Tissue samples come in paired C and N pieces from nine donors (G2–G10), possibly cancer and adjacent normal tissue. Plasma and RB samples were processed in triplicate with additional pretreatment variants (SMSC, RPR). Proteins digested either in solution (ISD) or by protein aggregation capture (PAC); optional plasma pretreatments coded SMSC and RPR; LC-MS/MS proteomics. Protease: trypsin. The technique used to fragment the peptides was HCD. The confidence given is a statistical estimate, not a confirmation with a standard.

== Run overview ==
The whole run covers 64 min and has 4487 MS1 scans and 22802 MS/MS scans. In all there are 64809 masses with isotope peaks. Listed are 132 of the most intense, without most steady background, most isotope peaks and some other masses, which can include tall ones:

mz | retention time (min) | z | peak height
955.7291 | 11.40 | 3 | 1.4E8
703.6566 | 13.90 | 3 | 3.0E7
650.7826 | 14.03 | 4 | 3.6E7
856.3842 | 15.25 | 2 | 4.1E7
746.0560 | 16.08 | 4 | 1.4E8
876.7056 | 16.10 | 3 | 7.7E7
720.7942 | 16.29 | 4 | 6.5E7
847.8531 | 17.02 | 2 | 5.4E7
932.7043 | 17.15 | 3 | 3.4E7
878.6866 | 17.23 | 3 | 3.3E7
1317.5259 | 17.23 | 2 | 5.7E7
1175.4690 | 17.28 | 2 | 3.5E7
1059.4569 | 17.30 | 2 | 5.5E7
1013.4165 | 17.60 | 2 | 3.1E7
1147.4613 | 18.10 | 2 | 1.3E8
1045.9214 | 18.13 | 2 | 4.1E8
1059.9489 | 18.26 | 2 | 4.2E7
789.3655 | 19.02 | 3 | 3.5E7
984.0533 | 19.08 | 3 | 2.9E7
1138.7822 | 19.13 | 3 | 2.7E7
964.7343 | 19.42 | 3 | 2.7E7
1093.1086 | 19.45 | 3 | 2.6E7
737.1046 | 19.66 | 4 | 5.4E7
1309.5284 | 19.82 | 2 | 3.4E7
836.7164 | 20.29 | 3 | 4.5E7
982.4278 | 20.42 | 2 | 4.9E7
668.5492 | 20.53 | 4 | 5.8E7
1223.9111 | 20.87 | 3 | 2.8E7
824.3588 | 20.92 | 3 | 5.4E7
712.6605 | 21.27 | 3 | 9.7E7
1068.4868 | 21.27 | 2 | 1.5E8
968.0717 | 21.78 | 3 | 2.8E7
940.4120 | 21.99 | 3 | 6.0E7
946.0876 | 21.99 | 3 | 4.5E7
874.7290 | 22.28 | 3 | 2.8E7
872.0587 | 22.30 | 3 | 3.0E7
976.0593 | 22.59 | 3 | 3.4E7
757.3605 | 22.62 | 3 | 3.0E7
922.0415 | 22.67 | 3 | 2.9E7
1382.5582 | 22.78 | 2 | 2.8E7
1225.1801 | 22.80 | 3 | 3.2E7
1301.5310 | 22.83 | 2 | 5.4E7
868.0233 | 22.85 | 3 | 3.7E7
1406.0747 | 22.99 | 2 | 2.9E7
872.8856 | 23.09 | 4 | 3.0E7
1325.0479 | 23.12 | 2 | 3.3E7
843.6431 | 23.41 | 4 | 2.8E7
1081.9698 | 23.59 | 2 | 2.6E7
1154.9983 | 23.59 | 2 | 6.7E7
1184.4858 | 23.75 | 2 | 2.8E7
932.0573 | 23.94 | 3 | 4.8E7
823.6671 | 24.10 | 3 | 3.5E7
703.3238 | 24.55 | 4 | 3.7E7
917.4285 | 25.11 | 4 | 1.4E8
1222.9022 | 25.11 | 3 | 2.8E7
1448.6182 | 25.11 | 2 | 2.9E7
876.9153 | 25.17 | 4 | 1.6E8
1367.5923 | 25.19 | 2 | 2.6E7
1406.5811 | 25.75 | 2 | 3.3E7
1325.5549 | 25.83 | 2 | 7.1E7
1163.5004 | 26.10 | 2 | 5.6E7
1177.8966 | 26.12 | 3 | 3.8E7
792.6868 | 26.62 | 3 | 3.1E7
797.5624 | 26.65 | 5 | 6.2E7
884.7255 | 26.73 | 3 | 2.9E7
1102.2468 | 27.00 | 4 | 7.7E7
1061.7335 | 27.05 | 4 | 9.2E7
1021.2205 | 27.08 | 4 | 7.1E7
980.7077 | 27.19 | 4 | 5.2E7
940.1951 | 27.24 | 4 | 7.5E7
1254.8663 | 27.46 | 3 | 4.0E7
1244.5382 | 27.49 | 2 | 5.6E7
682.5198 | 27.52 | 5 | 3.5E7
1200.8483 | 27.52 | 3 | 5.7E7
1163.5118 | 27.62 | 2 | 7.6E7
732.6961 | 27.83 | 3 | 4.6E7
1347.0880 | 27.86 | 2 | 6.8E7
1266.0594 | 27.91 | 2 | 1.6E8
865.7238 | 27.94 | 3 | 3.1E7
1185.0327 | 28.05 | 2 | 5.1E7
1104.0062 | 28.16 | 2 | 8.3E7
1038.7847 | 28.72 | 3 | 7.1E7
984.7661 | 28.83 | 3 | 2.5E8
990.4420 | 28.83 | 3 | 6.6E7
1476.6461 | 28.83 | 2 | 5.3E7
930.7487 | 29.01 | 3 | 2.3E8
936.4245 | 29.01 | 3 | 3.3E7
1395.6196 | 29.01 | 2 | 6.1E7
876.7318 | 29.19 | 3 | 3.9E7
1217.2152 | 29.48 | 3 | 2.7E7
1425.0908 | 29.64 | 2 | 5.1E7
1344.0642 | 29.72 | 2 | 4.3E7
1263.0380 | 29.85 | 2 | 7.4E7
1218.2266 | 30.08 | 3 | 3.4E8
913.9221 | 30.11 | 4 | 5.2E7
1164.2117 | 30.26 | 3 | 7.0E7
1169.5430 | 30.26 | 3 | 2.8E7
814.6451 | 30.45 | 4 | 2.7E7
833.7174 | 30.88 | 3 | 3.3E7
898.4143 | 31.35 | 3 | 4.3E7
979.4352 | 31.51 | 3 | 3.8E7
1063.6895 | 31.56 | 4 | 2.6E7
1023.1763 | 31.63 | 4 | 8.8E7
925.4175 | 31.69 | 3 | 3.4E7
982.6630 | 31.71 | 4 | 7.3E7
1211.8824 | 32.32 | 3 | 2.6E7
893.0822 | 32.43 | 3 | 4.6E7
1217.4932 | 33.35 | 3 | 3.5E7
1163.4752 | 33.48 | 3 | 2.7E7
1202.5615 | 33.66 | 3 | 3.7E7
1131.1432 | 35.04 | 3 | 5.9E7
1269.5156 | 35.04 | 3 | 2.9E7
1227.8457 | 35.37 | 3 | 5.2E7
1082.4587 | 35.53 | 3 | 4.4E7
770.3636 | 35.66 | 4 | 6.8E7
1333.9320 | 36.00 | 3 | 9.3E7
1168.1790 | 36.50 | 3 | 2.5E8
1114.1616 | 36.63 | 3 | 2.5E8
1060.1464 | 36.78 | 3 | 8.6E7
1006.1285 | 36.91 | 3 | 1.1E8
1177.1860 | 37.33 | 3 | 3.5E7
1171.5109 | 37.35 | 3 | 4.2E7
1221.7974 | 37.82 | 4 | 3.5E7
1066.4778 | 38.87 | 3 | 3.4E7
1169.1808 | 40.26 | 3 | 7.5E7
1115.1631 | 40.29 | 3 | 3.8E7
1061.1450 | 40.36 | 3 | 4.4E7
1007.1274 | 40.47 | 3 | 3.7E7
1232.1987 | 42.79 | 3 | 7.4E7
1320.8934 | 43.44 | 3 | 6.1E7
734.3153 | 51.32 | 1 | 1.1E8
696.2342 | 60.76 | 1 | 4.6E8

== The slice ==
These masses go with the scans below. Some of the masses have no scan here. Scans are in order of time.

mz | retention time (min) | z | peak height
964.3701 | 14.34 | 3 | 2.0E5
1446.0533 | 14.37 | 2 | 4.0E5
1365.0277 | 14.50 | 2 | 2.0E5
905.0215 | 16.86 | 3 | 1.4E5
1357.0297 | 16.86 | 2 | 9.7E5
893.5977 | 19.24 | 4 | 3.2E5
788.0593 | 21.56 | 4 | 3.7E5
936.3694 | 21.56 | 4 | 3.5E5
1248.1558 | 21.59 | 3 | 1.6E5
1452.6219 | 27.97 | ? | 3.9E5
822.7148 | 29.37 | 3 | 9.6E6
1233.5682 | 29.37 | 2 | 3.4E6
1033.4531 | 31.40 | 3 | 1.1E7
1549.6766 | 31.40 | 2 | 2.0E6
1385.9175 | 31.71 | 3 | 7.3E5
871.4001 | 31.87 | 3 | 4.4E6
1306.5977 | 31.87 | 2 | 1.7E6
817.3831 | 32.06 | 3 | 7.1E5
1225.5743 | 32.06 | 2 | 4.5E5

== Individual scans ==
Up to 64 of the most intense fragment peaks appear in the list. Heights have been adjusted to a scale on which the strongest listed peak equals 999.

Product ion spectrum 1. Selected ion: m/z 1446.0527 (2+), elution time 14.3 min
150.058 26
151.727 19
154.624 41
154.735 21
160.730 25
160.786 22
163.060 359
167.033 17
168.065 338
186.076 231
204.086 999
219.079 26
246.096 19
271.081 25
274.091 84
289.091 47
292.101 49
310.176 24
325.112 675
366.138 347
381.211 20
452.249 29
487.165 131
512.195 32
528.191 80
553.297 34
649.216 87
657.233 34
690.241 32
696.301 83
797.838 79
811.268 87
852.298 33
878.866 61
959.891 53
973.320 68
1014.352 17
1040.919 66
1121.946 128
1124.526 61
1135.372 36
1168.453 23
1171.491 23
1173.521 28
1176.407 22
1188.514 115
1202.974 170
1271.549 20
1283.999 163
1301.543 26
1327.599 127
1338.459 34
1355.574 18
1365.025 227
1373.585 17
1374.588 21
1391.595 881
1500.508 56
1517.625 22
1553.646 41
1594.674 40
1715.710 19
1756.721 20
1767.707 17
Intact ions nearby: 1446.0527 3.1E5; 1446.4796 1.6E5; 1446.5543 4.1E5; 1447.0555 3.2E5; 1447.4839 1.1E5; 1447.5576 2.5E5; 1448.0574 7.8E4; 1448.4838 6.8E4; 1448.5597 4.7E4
First choice: AM[+15.9949]SSNETAAYK, glycosylated (about 1703 Da of glycan, composition uncertain) (90%)
Assignments: 204.09 oxonium HexNAc, 1391.60 Y1, 366.14 oxonium HexHexNAc, 168.07 oxonium HexNAc-2H2O, 186.08 oxonium HexNAc-H2O, 1188.51 Y0, 696.30 Y1++, 528.19 oxonium Hex2HexNAc, 797.84 Y2++, 1040.92 Y5++, 878.87 Y3++, 959.89 Y4++, 1594.67 Y2, 553.30 y5, 452.25 y4, 219.08 b2, 310.18 y2, 1756.72 Y3, 381.21 y3

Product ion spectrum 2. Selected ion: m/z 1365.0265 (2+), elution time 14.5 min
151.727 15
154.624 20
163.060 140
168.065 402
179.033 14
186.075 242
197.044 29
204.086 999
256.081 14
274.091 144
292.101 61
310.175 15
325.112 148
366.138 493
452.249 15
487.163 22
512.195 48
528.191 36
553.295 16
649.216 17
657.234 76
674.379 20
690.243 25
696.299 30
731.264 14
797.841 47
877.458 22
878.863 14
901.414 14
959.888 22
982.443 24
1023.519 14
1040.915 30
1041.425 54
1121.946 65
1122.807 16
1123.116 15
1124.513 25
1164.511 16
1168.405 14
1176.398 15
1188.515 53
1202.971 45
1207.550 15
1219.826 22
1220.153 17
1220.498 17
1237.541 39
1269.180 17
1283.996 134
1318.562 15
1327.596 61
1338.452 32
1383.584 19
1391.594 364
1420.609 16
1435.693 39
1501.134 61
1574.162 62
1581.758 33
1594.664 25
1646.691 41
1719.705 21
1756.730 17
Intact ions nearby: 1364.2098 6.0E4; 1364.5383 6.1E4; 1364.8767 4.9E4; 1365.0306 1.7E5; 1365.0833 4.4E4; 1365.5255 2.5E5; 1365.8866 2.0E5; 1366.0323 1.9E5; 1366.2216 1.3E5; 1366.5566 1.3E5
First choice: AM[+15.9949]SSNETAAYK with an N-glycan of about 1541 Da, composition not settled (90%)
Assignments: 204.09 oxonium HexNAc, 366.14 oxonium HexHexNAc, 168.07 oxonium HexNAc-2H2O, 1391.59 Y1, 186.08 oxonium HexNAc-H2O, 1041.43 Y5++ isotope, 1188.52 Y0, 797.84 Y2++, 528.19 oxonium Hex2HexNAc, 1040.92 Y5++, 696.30 Y1++, 1594.66 Y2, 959.89 Y4++, 1756.73 Y3, 553.30 y5, 452.25 y4, 310.18 y2, 878.86 Y3++

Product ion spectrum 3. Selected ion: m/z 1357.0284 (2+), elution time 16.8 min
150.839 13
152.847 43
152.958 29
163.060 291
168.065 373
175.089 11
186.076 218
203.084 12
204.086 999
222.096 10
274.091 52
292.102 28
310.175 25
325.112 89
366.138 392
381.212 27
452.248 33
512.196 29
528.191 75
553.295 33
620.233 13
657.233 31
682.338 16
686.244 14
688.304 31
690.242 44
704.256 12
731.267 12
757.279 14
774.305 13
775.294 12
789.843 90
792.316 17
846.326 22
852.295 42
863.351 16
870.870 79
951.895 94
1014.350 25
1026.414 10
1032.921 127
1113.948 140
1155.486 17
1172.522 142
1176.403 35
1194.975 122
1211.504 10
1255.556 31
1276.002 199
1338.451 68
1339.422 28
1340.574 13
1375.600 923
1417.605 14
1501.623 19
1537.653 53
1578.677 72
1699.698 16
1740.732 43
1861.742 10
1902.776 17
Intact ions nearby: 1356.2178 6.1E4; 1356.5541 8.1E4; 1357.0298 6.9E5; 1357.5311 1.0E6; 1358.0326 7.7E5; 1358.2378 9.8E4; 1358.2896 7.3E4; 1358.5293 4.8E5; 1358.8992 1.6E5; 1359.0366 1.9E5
First choice: AMSSNETAAYK plus an N-glycan near 1541 Da; its composition is open (90%)
Assignments: 204.09 oxonium HexNAc, 1375.60 Y1, 366.14 oxonium HexHexNAc, 168.07 oxonium HexNAc-2H2O, 186.08 oxonium HexNAc-H2O, 1172.52 Y0, 1032.92 Y5++, 951.90 Y4++, 789.84 Y2++, 870.87 Y3++, 528.19 oxonium Hex2HexNAc, 1578.68 Y2, 1740.73 Y3, 553.30 y5, 452.25 y4, 688.30 Y1++, 381.21 y3, 310.18 y2, 846.33 b9-NH3, 1902.78 Y4, 792.32 b8, 682.34 y6, 863.35 b9, 774.31 b8-H2O, 620.23 b6, 775.29 b8-NH3, 203.08 b2, 704.26 b7-NH3, 175.09 a2, 1026.41 b10

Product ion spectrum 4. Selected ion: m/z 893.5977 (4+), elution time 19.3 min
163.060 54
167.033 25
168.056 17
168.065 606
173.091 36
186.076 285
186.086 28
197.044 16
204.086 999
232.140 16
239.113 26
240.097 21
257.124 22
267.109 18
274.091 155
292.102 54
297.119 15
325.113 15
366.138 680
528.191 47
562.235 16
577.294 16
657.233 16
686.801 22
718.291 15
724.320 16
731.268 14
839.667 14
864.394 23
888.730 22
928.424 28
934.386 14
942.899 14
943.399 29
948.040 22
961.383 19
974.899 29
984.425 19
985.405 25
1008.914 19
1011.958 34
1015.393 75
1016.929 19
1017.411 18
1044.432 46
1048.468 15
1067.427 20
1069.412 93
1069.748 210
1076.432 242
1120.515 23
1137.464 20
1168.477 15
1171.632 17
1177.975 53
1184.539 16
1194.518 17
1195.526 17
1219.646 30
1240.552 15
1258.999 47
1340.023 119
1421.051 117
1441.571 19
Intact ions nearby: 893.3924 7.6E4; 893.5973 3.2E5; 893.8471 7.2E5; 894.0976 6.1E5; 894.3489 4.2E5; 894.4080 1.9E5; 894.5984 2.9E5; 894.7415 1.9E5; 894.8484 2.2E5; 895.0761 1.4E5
First choice: HEEGHM[+15.9949]LNC[+57.0215]TC[+57.0215]FGQGR carrying about 1623 Da of N-glycan of unsettled composition (90%)
Assignments: 204.09 oxonium HexNAc, 366.14 oxonium HexHexNAc, 168.07 oxonium HexNAc-2H2O, 186.08 oxonium HexNAc-H2O, 1076.43 Y1++, 1340.02 Y4++, 1421.05 Y5++, 1177.98 Y2++, 528.19 oxonium Hex2HexNAc, 1259.00 Y3++, 974.90 Y0++, 186.09 internal-GQ, 239.11 a2, 985.41 y8, 267.11 b2, 1195.53 y10-H2O isotope, 1194.52 y10-H2O, 232.14 y2, 724.32 y6, 839.67 Y3+++

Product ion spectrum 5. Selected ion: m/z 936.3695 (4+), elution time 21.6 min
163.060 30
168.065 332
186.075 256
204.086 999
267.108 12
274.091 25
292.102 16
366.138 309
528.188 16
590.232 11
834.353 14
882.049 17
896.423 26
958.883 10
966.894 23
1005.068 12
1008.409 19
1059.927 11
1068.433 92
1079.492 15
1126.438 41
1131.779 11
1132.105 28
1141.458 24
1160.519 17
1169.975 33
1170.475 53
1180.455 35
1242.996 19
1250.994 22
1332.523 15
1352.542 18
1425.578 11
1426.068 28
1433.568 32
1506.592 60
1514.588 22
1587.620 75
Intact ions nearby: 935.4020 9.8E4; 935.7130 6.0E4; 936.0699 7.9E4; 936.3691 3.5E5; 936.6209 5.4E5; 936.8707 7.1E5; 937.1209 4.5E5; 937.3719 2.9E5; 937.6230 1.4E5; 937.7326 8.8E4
First choice: HEEGHMLNC[+57.0215]TC[+57.0215]FGQGR carrying about 1810 Da of N-glycan of unsettled composition (90%)
Assignments: 204.09 oxonium HexNAc, 168.07 oxonium HexNAc-2H2O, 366.14 oxonium HexHexNAc, 186.08 oxonium HexNAc-H2O, 1068.43 Y1++, 1170.48 Y2++ isotope, 1169.98 Y2++, 1141.46 Y1+Fuc++, 966.89 Y0++, 1250.99 Y3++, 1243.00 Y2+Fuc++, 528.19 oxonium Hex2HexNAc, 834.35 b7, 267.11 b2, 590.23 b5

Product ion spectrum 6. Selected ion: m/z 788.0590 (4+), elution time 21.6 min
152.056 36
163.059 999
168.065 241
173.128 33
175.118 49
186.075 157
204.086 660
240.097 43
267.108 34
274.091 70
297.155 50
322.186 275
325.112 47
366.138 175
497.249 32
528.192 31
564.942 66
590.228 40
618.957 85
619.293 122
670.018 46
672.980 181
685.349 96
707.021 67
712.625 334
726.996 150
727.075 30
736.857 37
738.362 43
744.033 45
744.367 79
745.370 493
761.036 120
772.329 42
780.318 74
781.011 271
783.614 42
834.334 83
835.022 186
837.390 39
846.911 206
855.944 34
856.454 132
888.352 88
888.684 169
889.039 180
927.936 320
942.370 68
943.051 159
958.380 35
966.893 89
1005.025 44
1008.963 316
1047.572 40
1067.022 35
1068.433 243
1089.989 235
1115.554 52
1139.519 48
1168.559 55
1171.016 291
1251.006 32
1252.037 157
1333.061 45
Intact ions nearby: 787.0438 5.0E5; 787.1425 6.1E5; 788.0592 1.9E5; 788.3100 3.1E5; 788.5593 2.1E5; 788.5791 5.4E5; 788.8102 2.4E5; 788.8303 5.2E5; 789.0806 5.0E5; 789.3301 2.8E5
First choice: HEEGHMLN[+1216.4229]C[+57.0215]TC[+57.0215]FGQGR (90%)
Assignments: 204.09 oxonium HexNAc, 712.63 Y1+++, 1068.43 Y1++, 168.07 oxonium HexNAc-2H2O, 366.14 oxonium HexHexNAc, 888.68 Y4+++ isotope, 186.08 oxonium HexNAc-H2O, 966.89 Y0++, 888.35 Y4+++, 834.33 Y3+++, 780.32 Y2+++, 942.37 Y5+++, 707.02 Y5++++, 175.12 y1, 590.23 b5, 267.11 b2, 1251.01 Y3++, 528.19 oxonium Hex2HexNAc

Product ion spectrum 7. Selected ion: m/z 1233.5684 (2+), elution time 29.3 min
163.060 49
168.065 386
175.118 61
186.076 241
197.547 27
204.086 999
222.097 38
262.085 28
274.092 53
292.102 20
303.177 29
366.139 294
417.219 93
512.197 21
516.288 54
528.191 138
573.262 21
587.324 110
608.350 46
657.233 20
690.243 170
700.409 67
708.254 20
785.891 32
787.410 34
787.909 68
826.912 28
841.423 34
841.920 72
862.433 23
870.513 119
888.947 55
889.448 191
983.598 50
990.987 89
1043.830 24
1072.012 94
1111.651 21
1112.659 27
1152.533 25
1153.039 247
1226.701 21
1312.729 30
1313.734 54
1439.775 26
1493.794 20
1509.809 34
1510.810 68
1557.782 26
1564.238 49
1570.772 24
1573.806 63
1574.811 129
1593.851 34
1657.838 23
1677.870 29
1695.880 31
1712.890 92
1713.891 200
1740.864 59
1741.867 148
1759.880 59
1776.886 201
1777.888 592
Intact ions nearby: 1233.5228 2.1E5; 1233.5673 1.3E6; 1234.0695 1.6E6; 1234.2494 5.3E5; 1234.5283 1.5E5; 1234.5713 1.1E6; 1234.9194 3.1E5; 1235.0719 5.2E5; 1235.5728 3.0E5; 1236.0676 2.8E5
First choice: NM[+15.9949]SNQLGLLAVNQR carrying about 892 Da of N-glycan of unsettled composition (90%)
Assignments: 204.09 oxonium HexNAc, 168.07 oxonium HexNAc-2H2O, 366.14 oxonium HexHexNAc, 186.08 oxonium HexNAc-H2O, 1776.89 Y1, 528.19 oxonium Hex2HexNAc, 870.51 y8, 587.32 y5, 417.22 y3, 700.41 y6, 1573.81 Y0, 175.12 y1, 888.95 Y1++, 516.29 y4, 983.60 y9, 787.41 Y0++, 1312.73 y12, 303.18 y2, 262.09 b2, 1112.66 y10 isotope, 1152.53 Y4++, 1111.65 y10

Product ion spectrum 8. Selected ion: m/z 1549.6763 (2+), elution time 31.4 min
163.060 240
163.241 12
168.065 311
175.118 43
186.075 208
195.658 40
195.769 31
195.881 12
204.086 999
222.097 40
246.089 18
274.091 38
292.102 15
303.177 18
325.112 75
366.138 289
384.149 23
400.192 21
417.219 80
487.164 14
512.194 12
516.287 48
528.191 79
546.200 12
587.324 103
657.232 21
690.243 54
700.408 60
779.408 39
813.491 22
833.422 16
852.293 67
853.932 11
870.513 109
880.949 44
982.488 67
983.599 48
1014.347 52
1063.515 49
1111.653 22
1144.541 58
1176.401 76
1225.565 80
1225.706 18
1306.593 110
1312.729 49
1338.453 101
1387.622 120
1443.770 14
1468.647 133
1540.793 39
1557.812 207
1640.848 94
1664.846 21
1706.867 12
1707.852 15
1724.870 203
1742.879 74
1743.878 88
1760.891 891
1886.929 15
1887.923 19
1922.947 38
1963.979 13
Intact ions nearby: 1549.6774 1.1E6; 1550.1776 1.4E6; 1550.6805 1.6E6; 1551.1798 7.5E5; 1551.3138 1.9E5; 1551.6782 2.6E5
First choice: NMSNQLGLLAVNQR carrying about 1541 Da of N-glycan of unsettled composition (90%)
Assignments: 204.09 oxonium HexNAc, 1760.89 Y1, 168.07 oxonium HexNAc-2H2O, 366.14 oxonium HexHexNAc, 186.08 oxonium HexNAc-H2O, 1557.81 Y0, 870.51 y8, 587.32 y5, 417.22 y3, 1225.57 Y5++, 528.19 oxonium Hex2HexNAc, 982.49 Y2++, 700.41 y6, 1144.54 Y4++, 1063.52 Y3++, 1312.73 y12, 516.29 y4, 983.60 y9, 880.95 Y1++, 175.12 y1, 779.41 Y0++, 813.49 y7, 1111.65 y10, 400.19 y3-NH3, 246.09 b2, 303.18 y2, 1225.71 y11, 1443.77 y13, 1963.98 Y2

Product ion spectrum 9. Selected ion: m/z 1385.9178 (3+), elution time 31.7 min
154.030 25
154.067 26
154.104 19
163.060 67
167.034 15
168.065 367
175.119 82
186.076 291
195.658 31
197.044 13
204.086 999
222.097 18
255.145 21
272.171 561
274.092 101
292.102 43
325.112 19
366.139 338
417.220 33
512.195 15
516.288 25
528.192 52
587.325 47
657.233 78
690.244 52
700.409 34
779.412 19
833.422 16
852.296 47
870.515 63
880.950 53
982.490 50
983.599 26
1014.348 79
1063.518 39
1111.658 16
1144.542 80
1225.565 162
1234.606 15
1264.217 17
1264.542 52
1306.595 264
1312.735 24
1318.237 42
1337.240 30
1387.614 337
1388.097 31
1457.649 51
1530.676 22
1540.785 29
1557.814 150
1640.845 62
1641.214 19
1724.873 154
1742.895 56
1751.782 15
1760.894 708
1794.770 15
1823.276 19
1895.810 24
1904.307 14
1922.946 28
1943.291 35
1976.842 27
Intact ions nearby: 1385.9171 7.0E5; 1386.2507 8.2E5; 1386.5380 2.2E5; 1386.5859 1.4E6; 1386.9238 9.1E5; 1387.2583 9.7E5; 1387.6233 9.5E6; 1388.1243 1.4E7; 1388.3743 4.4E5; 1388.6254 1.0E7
First choice: NMSNQLGLLAVNQR, glycosylated (about 2596 Da of glycan, composition uncertain), taking the precursor as the M+2 isotope peak (90%)
Assignments: 204.09 oxonium HexNAc, 1760.89 Y1, 168.07 oxonium HexNAc-2H2O, 366.14 oxonium HexHexNAc, 186.08 oxonium HexNAc-H2O, 1225.57 Y5++, 1557.81 Y0, 274.09 oxonium NeuAc-H2O, 175.12 y1, 1144.54 Y4++, 657.23 oxonium HexHexNAcNeuAc, 870.52 y8, 880.95 Y1++, 528.19 oxonium Hex2HexNAc, 982.49 Y2++, 587.33 y5, 292.10 oxonium NeuAc, 1063.52 Y3++, 700.41 y6, 417.22 y3, 983.60 y9, 516.29 y4, 1312.74 y12, 779.41 Y0++, 1111.66 y10, 512.20 oxonium HexHexNAcFuc

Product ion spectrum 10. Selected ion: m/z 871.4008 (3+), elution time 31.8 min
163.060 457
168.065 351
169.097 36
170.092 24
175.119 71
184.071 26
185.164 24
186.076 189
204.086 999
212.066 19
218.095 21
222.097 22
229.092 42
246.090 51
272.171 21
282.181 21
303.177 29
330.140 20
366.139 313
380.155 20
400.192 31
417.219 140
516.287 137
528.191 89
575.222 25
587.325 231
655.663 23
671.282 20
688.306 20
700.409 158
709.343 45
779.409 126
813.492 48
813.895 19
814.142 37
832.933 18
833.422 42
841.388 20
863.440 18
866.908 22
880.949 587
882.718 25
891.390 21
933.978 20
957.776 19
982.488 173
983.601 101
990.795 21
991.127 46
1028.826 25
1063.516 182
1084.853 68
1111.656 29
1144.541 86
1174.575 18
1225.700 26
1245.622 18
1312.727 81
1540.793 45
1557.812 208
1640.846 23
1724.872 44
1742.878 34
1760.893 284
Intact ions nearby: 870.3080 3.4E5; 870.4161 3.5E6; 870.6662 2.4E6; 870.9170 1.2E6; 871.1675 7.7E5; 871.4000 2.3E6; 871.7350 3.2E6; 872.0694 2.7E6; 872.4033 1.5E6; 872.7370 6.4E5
First choice: N[+1054.3700]MSNQLGLLAVNQR (90%)
Assignments: 204.09 oxonium HexNAc, 880.95 Y1++, 168.07 oxonium HexNAc-2H2O, 366.14 oxonium HexHexNAc, 1760.89 Y1, 587.33 y5, 1557.81 Y0, 186.08 oxonium HexNAc-H2O, 1063.52 Y3++, 982.49 Y2++, 700.41 y6, 417.22 y3, 516.29 y4, 779.41 Y0++, 983.60 y9, 528.19 oxonium Hex2HexNAc, 1144.54 Y4++, 1312.73 y12, 175.12 y1, 246.09 b2, 813.49 y7, 709.34 Y3+++, 400.19 y3-NH3, 1111.66 y10, 303.18 y2, 1225.70 y11, 575.22 b5, 218.10 a2, 330.14 internal-SNQ, 671.28 b6-NH3, 841.39 b8-NH3, 688.31 b6

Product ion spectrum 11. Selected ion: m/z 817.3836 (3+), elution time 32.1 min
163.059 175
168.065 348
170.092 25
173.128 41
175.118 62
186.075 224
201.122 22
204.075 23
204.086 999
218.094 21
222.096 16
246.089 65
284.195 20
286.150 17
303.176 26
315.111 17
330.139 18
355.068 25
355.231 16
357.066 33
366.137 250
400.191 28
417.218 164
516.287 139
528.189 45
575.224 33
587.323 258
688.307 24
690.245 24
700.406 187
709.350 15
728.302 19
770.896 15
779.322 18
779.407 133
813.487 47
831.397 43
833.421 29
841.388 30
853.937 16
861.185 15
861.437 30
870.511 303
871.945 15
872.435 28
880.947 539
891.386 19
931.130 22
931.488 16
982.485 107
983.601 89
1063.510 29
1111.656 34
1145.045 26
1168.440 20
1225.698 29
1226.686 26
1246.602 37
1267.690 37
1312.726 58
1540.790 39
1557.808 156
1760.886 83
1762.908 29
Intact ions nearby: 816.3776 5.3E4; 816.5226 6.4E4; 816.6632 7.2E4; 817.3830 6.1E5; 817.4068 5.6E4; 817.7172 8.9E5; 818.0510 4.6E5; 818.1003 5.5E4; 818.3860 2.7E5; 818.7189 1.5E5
First choice: N[+892.3172]MSNQLGLLAVNQR (90%)
Assignments: 204.09 oxonium HexNAc, 880.95 Y1++, 168.07 oxonium HexNAc-2H2O, 870.51 y8, 587.32 y5, 366.14 oxonium HexHexNAc, 186.08 oxonium HexNAc-H2O, 700.41 y6, 417.22 y3, 1557.81 Y0, 516.29 y4, 779.41 Y0++, 982.49 Y2++, 983.60 y9, 1760.89 Y1, 246.09 b2, 175.12 y1, 1312.73 y12, 813.49 y7, 528.19 oxonium Hex2HexNAc, 1111.66 y10, 575.22 b5, 841.39 b8-NH3, 1063.51 Y3++, 1225.70 y11, 400.19 y3-NH3, 303.18 y2, 688.31 b6, 218.09 a2, 284.20 internal-LGL, 728.30 b7-NH3, 330.14 internal-SNQ, 315.11 b3-H2O, 286.15 y2-NH3, 355.23 internal-GLLA, 709.35 Y3+++

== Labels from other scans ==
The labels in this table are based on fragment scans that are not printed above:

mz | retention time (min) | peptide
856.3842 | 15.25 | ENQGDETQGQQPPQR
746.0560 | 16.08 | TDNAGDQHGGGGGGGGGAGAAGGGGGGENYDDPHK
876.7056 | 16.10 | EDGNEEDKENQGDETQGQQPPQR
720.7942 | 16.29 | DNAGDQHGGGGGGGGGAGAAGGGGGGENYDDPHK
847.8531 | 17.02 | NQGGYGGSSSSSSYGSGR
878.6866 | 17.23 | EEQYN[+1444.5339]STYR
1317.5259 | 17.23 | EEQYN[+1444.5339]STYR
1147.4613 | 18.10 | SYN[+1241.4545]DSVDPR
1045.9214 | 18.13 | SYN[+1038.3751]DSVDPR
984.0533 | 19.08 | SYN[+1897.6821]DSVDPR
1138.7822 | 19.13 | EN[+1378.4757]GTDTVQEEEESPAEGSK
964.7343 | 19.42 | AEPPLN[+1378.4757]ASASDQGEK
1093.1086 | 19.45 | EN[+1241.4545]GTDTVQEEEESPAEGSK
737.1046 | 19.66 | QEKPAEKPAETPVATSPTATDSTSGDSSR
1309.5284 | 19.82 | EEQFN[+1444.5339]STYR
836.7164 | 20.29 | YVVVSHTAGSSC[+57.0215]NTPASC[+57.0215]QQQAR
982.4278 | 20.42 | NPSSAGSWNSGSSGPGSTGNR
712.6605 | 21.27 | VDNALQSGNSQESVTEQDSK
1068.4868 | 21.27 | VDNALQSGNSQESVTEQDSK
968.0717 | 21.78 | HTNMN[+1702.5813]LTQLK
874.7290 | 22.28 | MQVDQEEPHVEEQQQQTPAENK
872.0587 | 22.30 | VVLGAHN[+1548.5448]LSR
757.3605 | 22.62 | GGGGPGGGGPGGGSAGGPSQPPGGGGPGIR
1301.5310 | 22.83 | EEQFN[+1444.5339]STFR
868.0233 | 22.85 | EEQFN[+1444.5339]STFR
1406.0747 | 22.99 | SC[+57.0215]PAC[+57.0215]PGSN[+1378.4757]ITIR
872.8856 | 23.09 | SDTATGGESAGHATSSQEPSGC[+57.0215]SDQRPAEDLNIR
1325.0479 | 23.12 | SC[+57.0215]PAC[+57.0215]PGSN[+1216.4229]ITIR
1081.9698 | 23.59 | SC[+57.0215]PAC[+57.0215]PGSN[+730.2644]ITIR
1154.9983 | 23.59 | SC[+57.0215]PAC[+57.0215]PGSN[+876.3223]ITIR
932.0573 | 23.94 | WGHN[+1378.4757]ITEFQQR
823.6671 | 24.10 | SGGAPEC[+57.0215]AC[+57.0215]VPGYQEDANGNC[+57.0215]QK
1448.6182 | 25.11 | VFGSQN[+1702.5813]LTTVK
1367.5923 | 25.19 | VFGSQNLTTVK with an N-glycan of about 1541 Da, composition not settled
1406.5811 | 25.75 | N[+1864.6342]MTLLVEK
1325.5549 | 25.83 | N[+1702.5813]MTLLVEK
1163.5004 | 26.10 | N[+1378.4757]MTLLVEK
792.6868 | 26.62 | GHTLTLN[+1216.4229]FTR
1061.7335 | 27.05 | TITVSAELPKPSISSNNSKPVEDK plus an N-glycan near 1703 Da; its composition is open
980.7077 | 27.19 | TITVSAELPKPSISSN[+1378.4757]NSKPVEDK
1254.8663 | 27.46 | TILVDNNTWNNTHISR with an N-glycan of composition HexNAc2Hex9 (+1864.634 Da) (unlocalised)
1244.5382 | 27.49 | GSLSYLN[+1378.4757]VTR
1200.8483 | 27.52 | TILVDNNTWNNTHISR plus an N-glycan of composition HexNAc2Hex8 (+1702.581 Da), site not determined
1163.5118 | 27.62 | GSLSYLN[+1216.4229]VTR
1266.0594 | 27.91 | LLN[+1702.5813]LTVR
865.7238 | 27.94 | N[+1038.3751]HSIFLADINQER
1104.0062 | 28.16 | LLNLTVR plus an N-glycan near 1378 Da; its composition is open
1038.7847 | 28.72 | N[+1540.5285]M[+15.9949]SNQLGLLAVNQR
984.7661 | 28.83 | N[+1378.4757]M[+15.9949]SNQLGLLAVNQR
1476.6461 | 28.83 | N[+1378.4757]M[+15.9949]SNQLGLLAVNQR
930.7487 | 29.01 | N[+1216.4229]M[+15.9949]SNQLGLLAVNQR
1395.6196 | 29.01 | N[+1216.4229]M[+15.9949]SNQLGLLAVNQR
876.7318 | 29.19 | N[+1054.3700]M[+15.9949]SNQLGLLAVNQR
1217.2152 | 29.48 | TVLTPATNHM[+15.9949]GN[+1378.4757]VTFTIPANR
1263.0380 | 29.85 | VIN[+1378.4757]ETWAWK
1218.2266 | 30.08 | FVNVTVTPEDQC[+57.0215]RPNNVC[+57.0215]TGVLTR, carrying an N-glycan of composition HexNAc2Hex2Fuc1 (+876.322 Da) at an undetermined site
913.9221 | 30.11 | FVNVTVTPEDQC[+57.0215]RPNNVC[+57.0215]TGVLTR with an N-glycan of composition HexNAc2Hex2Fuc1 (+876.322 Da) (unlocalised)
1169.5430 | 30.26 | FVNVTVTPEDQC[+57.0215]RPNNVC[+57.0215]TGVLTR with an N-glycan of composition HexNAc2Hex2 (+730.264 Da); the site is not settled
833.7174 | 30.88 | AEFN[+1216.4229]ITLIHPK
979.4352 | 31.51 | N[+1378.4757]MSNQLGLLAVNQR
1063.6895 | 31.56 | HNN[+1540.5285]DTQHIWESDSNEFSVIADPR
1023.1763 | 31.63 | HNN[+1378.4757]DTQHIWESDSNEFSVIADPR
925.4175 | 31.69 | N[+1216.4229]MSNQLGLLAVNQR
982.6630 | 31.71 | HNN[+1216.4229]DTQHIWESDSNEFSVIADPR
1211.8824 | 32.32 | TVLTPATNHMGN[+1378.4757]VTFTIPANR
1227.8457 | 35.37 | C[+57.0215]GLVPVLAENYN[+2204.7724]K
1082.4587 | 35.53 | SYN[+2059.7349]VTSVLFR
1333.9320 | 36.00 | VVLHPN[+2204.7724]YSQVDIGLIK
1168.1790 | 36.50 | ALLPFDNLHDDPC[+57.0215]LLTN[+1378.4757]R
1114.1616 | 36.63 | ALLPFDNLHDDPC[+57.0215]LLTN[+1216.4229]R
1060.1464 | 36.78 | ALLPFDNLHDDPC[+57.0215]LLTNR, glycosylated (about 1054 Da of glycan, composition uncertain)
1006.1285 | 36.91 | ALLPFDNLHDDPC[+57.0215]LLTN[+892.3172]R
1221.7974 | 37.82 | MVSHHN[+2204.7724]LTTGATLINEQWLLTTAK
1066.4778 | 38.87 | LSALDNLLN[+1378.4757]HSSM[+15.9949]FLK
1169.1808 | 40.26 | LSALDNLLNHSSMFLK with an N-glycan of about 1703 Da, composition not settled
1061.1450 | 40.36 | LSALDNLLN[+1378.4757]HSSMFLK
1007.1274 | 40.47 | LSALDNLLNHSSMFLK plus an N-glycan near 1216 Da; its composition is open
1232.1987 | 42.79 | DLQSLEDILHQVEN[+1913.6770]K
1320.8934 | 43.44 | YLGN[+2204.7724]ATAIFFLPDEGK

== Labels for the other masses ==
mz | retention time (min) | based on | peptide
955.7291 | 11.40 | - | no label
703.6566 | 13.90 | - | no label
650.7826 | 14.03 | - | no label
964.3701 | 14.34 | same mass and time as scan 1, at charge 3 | AM[+15.9949]SSNETAAYK carrying about 1703 Da of N-glycan of unsettled composition
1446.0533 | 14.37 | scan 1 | AM[+15.9949]SSNETAAYK carrying about 1703 Da of N-glycan of unsettled composition
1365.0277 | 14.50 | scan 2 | AM[+15.9949]SSNETAAYK, glycosylated (about 1541 Da of glycan, composition uncertain)
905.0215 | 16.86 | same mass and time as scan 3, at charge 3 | AMSSNETAAYK carrying about 1541 Da of N-glycan of unsettled composition
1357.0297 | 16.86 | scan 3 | AMSSNETAAYK, glycosylated (about 1541 Da of glycan, composition uncertain)
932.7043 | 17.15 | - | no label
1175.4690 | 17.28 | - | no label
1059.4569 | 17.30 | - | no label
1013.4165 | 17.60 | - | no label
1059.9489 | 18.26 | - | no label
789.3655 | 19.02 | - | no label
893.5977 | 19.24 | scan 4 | HEEGHM[+15.9949]LNC[+57.0215]TC[+57.0215]FGQGR with an N-glycan of about 1623 Da, composition not settled
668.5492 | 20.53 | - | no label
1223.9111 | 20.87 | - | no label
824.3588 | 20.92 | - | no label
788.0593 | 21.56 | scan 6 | HEEGHMLN[+1216.4229]C[+57.0215]TC[+57.0215]FGQGR
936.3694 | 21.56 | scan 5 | HEEGHMLNC[+57.0215]TC[+57.0215]FGQGR plus an N-glycan near 1810 Da; its composition is open
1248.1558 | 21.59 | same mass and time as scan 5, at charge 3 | HEEGHMLNC[+57.0215]TC[+57.0215]FGQGR carrying about 1810 Da of N-glycan of unsettled composition
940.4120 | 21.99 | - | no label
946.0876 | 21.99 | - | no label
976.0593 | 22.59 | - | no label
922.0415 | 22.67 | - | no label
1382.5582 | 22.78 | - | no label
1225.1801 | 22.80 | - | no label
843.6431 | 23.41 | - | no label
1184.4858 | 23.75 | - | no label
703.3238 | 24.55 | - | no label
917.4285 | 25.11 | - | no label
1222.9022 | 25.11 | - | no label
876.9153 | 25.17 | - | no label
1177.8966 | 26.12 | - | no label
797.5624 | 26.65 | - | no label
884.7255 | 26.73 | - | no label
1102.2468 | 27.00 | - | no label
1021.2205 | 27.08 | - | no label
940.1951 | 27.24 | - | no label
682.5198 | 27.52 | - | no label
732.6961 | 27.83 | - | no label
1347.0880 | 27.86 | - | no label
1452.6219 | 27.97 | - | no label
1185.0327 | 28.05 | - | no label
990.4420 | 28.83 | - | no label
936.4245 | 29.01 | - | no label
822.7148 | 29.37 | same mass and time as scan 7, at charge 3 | NM[+15.9949]SNQLGLLAVNQR carrying about 892 Da of N-glycan of unsettled composition
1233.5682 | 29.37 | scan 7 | NM[+15.9949]SNQLGLLAVNQR with an N-glycan of about 892 Da, composition not settled
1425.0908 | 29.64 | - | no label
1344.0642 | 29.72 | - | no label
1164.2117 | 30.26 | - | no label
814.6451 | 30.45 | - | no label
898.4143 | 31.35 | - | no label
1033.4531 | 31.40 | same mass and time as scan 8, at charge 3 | NMSNQLGLLAVNQR with an N-glycan of about 1541 Da, composition not settled
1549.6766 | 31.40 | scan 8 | NMSNQLGLLAVNQR, glycosylated (about 1541 Da of glycan, composition uncertain)
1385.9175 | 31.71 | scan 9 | NMSNQLGLLAVNQR, glycosylated (about 2596 Da of glycan, composition uncertain), taking the precursor as the M+2 isotope peak
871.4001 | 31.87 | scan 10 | N[+1054.3700]MSNQLGLLAVNQR
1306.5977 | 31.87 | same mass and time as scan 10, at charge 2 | N[+1054.3700]MSNQLGLLAVNQR
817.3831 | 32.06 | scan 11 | N[+892.3172]MSNQLGLLAVNQR
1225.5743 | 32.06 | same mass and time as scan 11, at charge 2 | N[+892.3172]MSNQLGLLAVNQR
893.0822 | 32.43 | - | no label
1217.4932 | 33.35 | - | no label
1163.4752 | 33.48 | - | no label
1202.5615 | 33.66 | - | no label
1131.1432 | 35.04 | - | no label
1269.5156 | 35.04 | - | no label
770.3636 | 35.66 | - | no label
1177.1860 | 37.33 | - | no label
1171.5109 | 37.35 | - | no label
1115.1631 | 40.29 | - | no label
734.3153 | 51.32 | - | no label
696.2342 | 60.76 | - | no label